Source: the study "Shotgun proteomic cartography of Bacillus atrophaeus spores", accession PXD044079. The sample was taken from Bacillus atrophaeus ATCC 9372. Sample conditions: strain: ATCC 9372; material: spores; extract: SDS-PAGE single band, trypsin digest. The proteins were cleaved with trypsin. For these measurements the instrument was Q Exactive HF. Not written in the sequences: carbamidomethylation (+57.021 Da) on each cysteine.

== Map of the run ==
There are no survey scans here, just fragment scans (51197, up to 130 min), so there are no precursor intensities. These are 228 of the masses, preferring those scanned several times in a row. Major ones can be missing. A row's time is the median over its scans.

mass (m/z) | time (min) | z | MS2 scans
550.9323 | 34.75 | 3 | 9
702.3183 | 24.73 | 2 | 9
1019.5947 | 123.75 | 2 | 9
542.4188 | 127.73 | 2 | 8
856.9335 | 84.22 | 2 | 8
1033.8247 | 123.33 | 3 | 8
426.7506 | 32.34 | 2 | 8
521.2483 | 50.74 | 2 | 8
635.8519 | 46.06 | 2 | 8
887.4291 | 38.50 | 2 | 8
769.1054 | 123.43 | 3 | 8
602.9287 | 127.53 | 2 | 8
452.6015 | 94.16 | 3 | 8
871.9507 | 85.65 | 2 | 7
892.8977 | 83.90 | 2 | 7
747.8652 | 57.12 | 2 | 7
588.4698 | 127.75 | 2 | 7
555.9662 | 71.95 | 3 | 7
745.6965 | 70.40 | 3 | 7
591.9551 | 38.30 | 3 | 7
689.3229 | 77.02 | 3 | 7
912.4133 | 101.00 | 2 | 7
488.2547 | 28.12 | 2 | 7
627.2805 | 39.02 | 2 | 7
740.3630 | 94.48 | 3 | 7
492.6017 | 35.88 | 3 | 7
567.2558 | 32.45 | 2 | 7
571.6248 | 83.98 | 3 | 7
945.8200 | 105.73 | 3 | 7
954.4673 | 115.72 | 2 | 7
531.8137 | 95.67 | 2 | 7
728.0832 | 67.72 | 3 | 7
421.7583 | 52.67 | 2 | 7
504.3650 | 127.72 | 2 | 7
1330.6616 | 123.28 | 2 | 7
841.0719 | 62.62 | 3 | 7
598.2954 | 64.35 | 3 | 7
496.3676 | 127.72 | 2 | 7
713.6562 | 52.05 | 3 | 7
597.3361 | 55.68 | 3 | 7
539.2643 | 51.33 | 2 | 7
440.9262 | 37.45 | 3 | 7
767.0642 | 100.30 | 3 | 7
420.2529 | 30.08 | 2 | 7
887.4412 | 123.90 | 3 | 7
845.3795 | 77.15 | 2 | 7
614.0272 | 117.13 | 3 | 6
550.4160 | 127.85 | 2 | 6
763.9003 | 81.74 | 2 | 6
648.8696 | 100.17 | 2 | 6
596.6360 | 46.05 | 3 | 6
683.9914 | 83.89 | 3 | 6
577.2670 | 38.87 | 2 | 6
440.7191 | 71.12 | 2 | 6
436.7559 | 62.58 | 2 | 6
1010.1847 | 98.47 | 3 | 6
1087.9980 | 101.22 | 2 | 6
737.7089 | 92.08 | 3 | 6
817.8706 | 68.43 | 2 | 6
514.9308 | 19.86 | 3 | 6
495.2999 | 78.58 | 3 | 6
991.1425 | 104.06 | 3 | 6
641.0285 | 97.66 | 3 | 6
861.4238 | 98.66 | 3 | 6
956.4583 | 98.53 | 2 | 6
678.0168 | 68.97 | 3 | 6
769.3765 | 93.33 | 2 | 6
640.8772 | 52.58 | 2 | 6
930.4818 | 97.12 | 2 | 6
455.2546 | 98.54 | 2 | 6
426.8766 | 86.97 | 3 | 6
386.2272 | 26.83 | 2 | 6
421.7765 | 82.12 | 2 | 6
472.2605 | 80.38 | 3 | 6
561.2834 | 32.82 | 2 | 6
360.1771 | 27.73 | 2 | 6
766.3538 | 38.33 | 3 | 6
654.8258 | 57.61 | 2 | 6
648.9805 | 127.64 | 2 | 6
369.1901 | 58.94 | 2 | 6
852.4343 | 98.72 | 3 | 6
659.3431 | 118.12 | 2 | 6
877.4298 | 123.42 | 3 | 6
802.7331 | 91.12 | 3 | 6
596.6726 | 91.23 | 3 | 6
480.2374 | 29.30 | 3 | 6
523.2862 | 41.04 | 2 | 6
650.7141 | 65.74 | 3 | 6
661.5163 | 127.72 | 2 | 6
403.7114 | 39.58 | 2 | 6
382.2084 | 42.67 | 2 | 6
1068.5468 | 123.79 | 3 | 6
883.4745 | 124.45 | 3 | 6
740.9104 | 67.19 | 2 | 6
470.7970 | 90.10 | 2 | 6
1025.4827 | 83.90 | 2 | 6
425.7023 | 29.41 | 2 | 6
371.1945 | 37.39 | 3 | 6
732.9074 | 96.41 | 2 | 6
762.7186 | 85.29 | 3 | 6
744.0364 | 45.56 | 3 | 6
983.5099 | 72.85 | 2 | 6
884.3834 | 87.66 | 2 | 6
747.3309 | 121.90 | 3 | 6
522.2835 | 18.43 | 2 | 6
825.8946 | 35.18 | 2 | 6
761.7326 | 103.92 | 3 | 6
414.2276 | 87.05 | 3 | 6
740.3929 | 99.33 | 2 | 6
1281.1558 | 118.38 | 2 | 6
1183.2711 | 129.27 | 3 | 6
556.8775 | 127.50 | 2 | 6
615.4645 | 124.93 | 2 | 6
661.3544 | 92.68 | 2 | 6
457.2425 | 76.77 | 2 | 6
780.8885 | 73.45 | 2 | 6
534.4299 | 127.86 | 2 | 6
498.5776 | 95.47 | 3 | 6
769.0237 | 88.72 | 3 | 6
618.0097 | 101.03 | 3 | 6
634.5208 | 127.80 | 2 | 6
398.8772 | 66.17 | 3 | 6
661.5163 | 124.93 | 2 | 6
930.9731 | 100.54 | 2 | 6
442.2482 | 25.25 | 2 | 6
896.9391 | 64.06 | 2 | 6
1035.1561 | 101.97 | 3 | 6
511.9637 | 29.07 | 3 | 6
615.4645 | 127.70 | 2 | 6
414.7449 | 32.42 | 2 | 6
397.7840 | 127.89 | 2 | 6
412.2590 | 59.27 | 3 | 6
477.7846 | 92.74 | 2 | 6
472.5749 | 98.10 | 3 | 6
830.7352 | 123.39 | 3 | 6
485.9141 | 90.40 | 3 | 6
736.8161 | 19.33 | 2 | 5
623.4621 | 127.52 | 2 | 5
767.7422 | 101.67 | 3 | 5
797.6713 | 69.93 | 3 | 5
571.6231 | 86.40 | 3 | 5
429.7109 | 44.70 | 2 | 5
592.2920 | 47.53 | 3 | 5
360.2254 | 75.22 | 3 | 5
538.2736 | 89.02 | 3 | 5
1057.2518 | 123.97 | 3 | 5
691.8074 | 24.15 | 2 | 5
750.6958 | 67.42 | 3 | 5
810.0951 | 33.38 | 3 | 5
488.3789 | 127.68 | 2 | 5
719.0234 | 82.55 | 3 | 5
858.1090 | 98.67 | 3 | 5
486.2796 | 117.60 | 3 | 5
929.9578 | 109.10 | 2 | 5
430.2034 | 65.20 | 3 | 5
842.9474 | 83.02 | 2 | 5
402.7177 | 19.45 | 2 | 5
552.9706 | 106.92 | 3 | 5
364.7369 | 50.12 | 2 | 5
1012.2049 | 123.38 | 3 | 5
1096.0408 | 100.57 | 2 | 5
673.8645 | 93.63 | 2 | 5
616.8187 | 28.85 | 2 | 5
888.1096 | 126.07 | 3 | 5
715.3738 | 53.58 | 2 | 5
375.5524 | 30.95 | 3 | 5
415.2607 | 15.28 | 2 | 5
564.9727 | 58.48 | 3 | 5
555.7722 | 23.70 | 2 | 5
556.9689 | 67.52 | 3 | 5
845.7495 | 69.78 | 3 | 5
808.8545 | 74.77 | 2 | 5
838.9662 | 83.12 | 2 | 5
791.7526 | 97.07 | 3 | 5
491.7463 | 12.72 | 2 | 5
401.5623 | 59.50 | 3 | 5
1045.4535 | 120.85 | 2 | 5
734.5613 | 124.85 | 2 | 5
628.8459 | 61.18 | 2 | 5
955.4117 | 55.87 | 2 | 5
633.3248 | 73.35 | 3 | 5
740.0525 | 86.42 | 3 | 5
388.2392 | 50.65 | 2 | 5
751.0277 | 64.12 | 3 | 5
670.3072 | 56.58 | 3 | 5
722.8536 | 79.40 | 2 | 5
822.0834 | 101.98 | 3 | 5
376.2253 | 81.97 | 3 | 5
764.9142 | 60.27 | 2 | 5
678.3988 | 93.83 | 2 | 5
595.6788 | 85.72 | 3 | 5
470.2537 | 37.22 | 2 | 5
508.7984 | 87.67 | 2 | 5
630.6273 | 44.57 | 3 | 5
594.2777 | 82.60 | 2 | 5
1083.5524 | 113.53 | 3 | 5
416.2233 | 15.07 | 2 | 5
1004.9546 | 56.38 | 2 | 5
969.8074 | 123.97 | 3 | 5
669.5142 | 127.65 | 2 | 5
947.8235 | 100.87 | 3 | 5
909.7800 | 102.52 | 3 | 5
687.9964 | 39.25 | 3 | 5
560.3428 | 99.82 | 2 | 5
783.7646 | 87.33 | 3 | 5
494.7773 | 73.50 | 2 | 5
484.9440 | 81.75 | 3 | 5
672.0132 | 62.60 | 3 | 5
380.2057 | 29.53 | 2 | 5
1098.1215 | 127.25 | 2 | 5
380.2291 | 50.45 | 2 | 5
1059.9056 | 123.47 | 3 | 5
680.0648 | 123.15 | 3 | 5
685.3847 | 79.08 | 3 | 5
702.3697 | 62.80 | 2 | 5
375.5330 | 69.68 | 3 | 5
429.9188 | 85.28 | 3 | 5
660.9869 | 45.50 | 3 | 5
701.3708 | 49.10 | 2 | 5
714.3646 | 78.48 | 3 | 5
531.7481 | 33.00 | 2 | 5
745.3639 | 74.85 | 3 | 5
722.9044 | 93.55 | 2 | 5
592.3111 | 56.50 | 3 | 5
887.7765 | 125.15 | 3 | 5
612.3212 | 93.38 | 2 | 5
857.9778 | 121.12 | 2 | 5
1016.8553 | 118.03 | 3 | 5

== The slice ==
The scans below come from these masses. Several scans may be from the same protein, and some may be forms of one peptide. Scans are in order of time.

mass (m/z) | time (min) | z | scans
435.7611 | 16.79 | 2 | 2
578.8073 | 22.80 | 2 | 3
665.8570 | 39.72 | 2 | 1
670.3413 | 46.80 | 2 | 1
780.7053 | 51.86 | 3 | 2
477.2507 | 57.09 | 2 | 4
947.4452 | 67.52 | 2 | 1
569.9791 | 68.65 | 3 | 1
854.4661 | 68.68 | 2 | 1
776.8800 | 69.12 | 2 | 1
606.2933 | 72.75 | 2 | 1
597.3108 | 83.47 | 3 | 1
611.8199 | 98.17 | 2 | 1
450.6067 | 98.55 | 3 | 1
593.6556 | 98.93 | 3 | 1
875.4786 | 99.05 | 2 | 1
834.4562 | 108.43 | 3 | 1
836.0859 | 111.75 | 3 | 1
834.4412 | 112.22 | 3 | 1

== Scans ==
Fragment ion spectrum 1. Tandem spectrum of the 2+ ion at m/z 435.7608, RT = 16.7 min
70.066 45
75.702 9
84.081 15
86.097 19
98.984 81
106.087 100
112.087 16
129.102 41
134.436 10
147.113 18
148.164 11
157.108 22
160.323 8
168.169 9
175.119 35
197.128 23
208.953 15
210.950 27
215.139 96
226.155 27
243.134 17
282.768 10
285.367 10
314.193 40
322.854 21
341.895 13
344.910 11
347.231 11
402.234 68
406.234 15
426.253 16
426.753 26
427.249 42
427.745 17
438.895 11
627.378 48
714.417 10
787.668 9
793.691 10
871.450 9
Shortlist:
- RPSKASPK [likely]
Fragment matches:
147.113: y1
402.234: y4
714.417: y7
129.102: y1-18
226.155: y2-18
426.753: precursor-18^2+
427.249: precursor-17^2+
70.066: immonium P
84.081: immonium K-17
112.087: immonium R-17

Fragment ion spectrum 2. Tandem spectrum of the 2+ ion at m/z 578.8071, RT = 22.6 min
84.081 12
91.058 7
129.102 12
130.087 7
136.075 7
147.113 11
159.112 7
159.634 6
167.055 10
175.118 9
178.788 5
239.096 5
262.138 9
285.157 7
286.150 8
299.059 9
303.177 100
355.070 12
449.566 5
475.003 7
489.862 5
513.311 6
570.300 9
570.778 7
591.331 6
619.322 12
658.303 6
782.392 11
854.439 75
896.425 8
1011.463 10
Shortlist:
- SVIGRPEDQR [probable]
Fragment matches:
175.118: y1
303.177: y2
513.311: b5
854.439: b8
286.150: y2-17
782.392: y6-18
159.112: a2
570.300: precursor-17^2+

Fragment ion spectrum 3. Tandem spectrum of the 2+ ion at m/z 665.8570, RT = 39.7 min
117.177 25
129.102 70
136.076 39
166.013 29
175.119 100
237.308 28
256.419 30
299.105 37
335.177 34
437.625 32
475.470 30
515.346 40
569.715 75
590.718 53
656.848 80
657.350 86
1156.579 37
Shortlist:
- KNESLEDALRR [possible]
Fragment matches:
175.119: y1
515.346: y4
1156.579: b10
656.848: precursor-18^2+
657.350: precursor-17^2+

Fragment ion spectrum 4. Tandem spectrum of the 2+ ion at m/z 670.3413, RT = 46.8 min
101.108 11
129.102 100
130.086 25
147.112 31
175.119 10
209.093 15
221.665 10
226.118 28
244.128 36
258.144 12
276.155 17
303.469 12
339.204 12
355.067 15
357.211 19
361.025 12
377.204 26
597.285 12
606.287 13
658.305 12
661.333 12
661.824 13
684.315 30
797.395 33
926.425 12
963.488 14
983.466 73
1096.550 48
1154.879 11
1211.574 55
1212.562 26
Shortlist:
- KDIGELSGYTEK [confident]
Fragment matches:
147.112: y1
276.155: y2
377.204: y3
597.285: y5
684.315: y6
797.395: y7
983.466: y9
1096.550: y10
1211.574: y11
606.287: y11^2+
244.128: b2
357.211: b3
129.102: y1-18
130.086: y1-17
258.144: y2-18
226.118: b2-18
339.204: b3-18
101.108: a1
661.333: precursor-18^2+
661.824: precursor-17^2+

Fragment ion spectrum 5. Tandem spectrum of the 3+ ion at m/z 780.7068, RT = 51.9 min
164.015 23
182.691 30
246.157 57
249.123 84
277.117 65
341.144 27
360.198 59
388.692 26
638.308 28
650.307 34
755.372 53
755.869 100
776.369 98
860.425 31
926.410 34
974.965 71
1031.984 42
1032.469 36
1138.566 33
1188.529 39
Shortlist: no reliable match

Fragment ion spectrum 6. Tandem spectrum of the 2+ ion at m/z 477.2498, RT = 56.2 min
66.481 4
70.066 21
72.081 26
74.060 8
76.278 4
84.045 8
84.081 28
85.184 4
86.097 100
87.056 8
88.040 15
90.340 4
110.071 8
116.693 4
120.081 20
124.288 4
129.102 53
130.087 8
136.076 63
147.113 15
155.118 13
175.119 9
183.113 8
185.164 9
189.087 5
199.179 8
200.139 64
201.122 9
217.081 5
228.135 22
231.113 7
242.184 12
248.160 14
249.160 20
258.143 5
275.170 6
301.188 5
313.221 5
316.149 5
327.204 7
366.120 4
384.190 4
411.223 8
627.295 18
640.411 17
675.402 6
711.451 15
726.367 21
Shortlist:
- NLVTDYTK [confident]
Fragment matches:
147.113: y1
248.160: y2
411.223: y3
627.295: y5
726.367: y6
228.135: b2
327.204: b3
129.102: y1-18
130.087: y1-17
87.056: a1
200.139: a2
183.113: int VT-18
189.087: int TD-28
201.122: int VT
217.081: int TD
316.149: int VTD
72.081: immonium V
74.060: immonium T
84.081: immonium K-17
86.097: immonium L/I
88.040: immonium D
136.076: immonium Y

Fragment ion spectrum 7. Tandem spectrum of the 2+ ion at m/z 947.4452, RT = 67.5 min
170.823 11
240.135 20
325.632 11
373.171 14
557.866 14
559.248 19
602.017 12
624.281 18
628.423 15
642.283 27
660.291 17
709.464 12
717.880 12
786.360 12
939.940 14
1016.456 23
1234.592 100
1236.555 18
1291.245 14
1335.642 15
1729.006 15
Shortlist:
- EKDWTPPKDYGQTESL [possible]
Fragment matches:
1234.592: y11
1335.642: y12
373.171: b3
559.248: b4
660.291: b5
240.135: b2-18
642.283: b5-18

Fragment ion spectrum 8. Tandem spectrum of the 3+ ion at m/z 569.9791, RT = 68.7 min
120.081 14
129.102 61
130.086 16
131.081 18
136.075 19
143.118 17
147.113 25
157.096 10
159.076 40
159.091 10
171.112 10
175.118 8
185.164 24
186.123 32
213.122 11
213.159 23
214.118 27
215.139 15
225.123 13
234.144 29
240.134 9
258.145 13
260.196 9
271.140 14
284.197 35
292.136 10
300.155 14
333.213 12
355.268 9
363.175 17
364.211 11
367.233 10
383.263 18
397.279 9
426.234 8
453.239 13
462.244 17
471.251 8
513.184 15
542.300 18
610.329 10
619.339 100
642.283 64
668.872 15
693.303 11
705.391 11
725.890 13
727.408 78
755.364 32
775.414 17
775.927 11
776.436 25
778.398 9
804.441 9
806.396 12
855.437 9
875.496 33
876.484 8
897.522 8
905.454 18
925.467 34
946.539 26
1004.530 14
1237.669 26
Shortlist:
- TGVNVPGHAVACIVVSK [confident]
Fragment matches:
147.113: y1
234.144: y2
333.213: y3
705.391: y6
776.436: y7
875.496: y8
946.539: y9
542.300: y10^2+
1237.669: y12
619.339: y12^2+
668.872: y13^2+
725.890: y14^2+
159.076: b2
258.145: b3
471.251: b5
129.102: y1-18
130.086: y1-17
610.329: y12-18^2+
240.134: b3-18
453.239: b5-18
131.081: a2
271.140: int GVN
363.175: int PGHA
462.244: int PGHAV

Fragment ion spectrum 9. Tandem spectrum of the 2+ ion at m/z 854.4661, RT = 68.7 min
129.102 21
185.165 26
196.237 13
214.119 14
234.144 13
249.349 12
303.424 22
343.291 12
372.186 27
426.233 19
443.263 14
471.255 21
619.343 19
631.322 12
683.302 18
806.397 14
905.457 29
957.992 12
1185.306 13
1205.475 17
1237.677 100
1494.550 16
The same neutral mass as scan 8, at another charge and at about the same time. Shared peaks include that scan's b5, y2, y12 and y12^2+.
Shortlist:
- TGVNVPGHAVACIVVSK [possible]
Fragment matches:
234.144: y2
1237.677: y12
619.343: y12^2+
372.186: b4
471.255: b5
129.102: y1-18
443.263: a5

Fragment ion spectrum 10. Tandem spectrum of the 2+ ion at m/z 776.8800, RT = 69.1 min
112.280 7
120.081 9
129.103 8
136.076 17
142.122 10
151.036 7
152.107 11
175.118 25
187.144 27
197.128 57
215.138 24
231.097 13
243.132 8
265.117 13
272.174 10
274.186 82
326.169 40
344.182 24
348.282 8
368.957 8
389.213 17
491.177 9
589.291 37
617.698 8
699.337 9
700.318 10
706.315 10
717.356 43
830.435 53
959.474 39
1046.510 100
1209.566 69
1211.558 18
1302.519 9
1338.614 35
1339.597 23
Shortlist:
- LTEYSELQAEDVR [confident]
Fragment matches:
175.118: y1
274.186: y2
389.213: y3
589.291: y5
717.356: y6
830.435: y7
959.474: y8
1046.510: y9
1209.566: y10
1338.614: y11
215.138: b2
344.182: b3
699.337: y6-18
700.318: y6-17
197.128: b2-18
326.169: b3-18
187.144: a2
231.097: int TE
243.132: int EL
136.076: immonium Y

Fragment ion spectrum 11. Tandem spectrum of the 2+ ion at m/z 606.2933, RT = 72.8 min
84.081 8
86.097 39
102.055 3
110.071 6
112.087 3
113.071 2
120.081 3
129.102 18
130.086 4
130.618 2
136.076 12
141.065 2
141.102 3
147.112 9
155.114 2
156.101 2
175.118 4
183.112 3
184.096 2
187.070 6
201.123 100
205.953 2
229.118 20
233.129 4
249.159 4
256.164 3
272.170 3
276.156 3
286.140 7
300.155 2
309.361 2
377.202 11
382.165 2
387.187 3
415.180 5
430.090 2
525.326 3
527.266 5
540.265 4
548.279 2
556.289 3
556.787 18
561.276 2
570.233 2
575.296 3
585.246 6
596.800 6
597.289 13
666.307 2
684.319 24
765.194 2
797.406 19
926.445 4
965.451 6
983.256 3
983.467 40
Relative to scan 4, the neutral mass is about 128.10 Da lighter. Recurring here: scan 4's y1, y2, y3, y5, y6, y7 and y9. Shifted by that mass: scan 4's b3 to 229.118 (b2 here).
Shortlist:
- DIGELSGYTEK [confident]
Fragment matches:
147.112: y1
276.156: y2
377.202: y3
540.265: y4
597.289: y5
684.319: y6
797.406: y7
926.445: y8
983.467: y9
229.118: b2
286.140: b3
415.180: b4
129.102: y1-18
130.086: y1-17
666.307: y6-18
965.451: y9-18
201.123: a2
387.187: a4
187.070: int GE
300.155: int IGE
84.081: immonium K-17
86.097: immonium L/I
102.055: immonium E
136.076: immonium Y

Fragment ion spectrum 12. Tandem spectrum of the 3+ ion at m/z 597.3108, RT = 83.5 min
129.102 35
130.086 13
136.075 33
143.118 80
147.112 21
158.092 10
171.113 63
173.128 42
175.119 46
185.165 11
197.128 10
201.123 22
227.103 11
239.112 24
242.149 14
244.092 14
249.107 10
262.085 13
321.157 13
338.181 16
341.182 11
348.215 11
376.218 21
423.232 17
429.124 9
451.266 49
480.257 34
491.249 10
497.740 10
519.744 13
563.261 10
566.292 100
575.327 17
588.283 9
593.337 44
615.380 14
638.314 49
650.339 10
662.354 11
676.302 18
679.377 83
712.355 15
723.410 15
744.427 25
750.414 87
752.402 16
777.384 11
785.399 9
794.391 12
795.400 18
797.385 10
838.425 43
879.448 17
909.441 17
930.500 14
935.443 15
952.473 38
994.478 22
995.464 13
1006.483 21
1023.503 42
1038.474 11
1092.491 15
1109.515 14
Shortlist: none found
Some peaks fit a peptide that may have been co-isolated: HTALGLSDNEAIDIYR/3 at m/z 596.64, with y1 175.119, b2 239.112, y2 338.181, b4 423.232, y3 451.266, b5 480.257, y4 566.292, b6 593.337, y5 679.377, y6 750.414, b8 795.400, b9 909.441, b11 1109.515

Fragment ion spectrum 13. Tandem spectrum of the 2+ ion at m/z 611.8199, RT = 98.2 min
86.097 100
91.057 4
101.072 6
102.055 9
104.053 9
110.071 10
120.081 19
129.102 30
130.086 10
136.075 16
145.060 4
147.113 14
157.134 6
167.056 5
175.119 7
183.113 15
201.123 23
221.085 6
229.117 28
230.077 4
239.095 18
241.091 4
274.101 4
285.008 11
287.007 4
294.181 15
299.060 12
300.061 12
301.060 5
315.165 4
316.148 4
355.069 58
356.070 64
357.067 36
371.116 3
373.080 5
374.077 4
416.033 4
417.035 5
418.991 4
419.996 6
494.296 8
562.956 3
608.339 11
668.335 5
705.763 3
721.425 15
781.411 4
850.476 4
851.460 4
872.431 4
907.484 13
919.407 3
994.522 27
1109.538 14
Shortlist:
- LDSGELNSIFK [confident]
Fragment matches:
147.113: y1
294.181: y2
494.296: y4
608.339: y5
721.425: y6
850.476: y7
907.484: y8
994.522: y9
1109.538: y10
229.117: b2
316.148: b3
129.102: y1-18
130.086: y1-17
201.123: a2
145.060: int SG
274.101: int SGE
315.165: int LNS
86.097: immonium L/I
102.055: immonium E
120.081: immonium F

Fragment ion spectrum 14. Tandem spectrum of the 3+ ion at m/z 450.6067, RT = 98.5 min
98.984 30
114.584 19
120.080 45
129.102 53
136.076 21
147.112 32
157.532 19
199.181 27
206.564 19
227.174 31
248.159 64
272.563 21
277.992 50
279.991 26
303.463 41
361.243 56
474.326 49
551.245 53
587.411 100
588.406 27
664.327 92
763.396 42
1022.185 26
Shortlist:
- SGKYDLVLLLTK [confident]
Fragment matches:
147.112: y1
248.159: y2
361.243: y3
474.326: y4
587.411: y5
551.245: b5
664.327: b6
763.396: b7
129.102: y1-18
199.181: int LL-28
227.174: int LL
136.076: immonium Y

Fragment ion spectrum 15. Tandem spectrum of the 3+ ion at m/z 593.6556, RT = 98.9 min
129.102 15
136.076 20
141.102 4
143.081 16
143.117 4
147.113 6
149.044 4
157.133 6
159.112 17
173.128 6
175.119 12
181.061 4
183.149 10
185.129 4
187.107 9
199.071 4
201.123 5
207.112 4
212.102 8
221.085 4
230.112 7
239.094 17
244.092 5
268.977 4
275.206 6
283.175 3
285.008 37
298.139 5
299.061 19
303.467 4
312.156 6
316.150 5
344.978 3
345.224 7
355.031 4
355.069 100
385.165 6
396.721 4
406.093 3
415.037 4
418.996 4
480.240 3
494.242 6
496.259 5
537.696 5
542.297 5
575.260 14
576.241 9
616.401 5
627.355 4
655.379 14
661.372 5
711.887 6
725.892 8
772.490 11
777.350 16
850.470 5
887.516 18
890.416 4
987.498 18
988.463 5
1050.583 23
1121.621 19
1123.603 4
Shortlist:
- AASVESLAYDGVDLIKK [confident]
Fragment matches:
147.113: y1
275.206: y2
616.401: y5
772.490: y7
887.516: y8
1050.583: y9
1121.621: y10
661.372: y12^2+
725.892: y13^2+
143.081: b2
230.112: b3
129.102: y1-18
212.102: b3-18
298.139: int SVE-18
316.150: int SVE
136.076: immonium Y

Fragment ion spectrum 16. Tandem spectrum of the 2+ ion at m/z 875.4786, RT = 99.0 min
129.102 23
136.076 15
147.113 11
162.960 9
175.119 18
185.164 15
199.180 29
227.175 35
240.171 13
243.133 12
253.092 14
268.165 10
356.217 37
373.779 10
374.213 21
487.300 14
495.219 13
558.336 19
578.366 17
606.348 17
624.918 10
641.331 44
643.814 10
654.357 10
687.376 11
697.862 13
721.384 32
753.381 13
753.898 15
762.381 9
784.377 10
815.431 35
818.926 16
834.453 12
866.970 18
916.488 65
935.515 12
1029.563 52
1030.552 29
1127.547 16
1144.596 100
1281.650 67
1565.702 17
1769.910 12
Shortlist:
- LLELHDLTQEALAQR [confident]
Fragment matches:
175.119: y1
374.213: y3
487.300: y4
558.336: y5
687.376: y6
815.431: y7
916.488: y8
1029.563: y9
1144.596: y10
1281.650: y11
641.331: y11^2+
697.862: y12^2+
762.381: y13^2+
818.926: y14^2+
227.175: b2
356.217: b3
721.384: b6
935.515: b8
1127.547: y10-17
753.381: y13-18^2+
199.180: a2
866.970: precursor-17^2+
243.133: int LE
253.092: int HD
495.219: int ELHD

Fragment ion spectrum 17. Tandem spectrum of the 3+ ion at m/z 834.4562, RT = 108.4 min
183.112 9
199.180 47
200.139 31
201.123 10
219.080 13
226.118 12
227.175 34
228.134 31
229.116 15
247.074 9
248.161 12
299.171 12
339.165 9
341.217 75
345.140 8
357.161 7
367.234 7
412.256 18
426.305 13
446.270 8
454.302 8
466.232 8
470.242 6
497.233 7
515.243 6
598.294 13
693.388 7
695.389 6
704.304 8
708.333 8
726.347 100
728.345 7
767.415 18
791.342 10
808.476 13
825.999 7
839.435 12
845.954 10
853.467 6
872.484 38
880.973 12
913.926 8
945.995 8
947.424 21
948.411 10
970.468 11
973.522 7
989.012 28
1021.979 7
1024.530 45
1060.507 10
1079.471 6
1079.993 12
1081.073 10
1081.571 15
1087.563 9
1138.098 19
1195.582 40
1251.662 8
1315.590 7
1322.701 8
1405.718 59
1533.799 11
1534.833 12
Shortlist:
- ILNIASEAGVKPLPQMIPYSMTK [confident]
Fragment matches:
248.161: y2
466.232: y4
726.347: y6
839.435: y7
970.468: y8
1195.582: y10
598.294: y10^2+
1405.718: y12
767.415: y13^2+
880.973: y16^2+
989.012: y18^2+
1024.530: y19^2+
1081.073: y20^2+
1138.098: y21^2+
227.175: b2
341.217: b3
454.302: b4
708.333: y6-18
199.180: a2
426.305: a4
200.139: int LN-28
219.080: int SM
226.118: int PQ
228.134: int LN
299.171: int NIA
345.140: int SEAG
357.161: int PQM
412.256: int LNIA
470.242: int LPQM
1081.571: y20^2+ M+1

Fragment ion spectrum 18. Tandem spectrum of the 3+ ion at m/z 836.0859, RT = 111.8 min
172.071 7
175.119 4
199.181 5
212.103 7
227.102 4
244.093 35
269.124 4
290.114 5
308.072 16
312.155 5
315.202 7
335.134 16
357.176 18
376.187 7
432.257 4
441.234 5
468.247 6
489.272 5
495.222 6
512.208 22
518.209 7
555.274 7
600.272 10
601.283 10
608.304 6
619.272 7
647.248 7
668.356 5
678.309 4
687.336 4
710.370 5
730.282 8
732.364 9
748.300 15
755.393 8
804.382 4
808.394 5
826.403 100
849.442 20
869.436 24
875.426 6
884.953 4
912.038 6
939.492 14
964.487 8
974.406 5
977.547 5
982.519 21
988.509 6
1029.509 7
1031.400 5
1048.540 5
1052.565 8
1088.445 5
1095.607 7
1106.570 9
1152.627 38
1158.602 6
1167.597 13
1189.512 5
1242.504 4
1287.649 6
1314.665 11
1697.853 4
Shortlist:
- GNYIMGTAPVDVEGLLAEAGDERK via the M+1 peak [probable]
Fragment matches:
432.257: y3
804.382: y7
875.426: y8
988.509: y9
1158.602: y11
1287.649: y12
1697.853: y16
849.442: y16^2+
884.953: y17^2+
1029.509: y20^2+
1167.597: y22^2+
172.071: b2
335.134: b3

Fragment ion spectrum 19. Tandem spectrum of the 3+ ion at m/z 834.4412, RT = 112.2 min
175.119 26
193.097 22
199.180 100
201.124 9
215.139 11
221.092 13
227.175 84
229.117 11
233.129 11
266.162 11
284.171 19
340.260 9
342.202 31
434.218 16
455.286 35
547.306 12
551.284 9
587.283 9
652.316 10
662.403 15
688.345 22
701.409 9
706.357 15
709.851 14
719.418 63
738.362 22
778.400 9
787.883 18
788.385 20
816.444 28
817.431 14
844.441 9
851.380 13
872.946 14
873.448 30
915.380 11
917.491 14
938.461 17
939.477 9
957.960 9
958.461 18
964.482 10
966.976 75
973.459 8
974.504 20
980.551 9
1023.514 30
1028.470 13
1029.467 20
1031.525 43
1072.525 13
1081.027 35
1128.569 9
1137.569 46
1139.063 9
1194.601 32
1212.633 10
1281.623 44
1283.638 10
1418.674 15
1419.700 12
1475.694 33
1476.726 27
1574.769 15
Shortlist:
- LLLDIGMGIVGHSYGGPTTAIVCR via the M+1 peak [confident]
Fragment matches:
175.119: y1
434.218: y3
547.306: y4
917.491: y8
974.504: y9
1031.525: y10
1194.601: y11
1281.623: y12
1418.674: y13
709.851: y13^2+
1475.694: y14
738.362: y14^2+
1574.769: y15
787.883: y15^2+
844.441: y16^2+
872.946: y17^2+
938.461: y18^2+
966.976: y19^2+
1023.514: y20^2+
1081.027: y21^2+
1137.569: y22^2+
227.175: b2
340.260: b3
455.286: b4
957.960: y19-18^2+
958.461: y19-17^2+
1072.525: y21-17^2+
1128.569: y22-18^2+
199.180: a2
193.097: int YG-28
201.124: int LD-28
221.092: int YG
229.117: int LD
342.202: int LLD
788.385: y15^2+ M+1
873.448: y17^2+ M+1

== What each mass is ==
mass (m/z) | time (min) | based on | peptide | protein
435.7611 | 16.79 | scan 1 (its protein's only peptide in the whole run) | RPSKASPK (uncertain) | Murein binding protein PBSZ phage (A0ABM5LVJ9), if the peptide is right (rests on one peptide)
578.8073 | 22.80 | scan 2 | SVIGRPEDQR | rpmD
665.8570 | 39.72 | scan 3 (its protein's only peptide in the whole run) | KNESLEDALRR (uncertain) | rpsU, if the peptide is right (rests on one peptide)
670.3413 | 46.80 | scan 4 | KDIGELSGYTEK | Proton/glutamate symport protein (A0ABM5M416)
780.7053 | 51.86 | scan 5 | unknown | -
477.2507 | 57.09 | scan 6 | NLVTDYTK | Choline esterase (A0ABM5LX36)
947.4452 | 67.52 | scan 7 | EKDWTPPKDYGQTESL (uncertain) | Proton/glutamate symport protein (A0ABM5M416), if the peptide is right
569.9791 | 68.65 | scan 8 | TGVNVPGHAVACIVVSK | Proton/glutamate symport protein (A0ABM5M416)
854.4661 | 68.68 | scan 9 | TGVNVPGHAVACIVVSK (uncertain) | Proton/glutamate symport protein (A0ABM5M416), if the peptide is right
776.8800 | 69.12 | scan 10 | LTEYSELQAEDVR | Choline esterase (A0ABM5LX36)
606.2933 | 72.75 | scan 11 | DIGELSGYTEK | Proton/glutamate symport protein (A0ABM5M416)
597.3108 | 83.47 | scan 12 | unknown | -
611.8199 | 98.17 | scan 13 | LDSGELNSIFK | Choline esterase (A0ABM5LX36)
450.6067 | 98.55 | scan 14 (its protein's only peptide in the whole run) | SGKYDLVLLLTK | 2-dehydropantoate 2-reductase (A0ABN3ZC91) (rests on one peptide)
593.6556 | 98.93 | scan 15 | AASVESLAYDGVDLIKK | Choline esterase (A0ABM5LX36)
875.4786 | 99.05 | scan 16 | LLELHDLTQEALAQR | noc
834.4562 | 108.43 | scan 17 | ILNIASEAGVKPLPQMIPYSMTK | Oxidoreductase (A0ABM5M0Z2)
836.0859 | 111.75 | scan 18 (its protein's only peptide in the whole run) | GNYIMGTAPVDVEGLLAEAGDERK via the M+1 peak | Catechol-2,3-dioxygenase subunit (A0ABM5LTY2) (rests on one peptide)
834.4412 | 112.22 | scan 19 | LLLDIGMGIVGHSYGGPTTAIVCR via the M+1 peak | Choline esterase (A0ABM5LX36)

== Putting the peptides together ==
- Scans 4, 8 and 11: 3 peptides of Proton/glutamate symport protein (BATR1942_19815, A0ABM5M416). These scans cover residues 109-120 and 378-394 of its 416 residues. Scans 7 and 9 may belong here too.
- Scans 6, 10, 13, 15 and 19: 5 peptides of Choline esterase (BATR1942_07105, A0ABM5LX36). These scans cover residues 200-212, 221-231, 234-257, 343-350 and 361-377 of its 381 residues.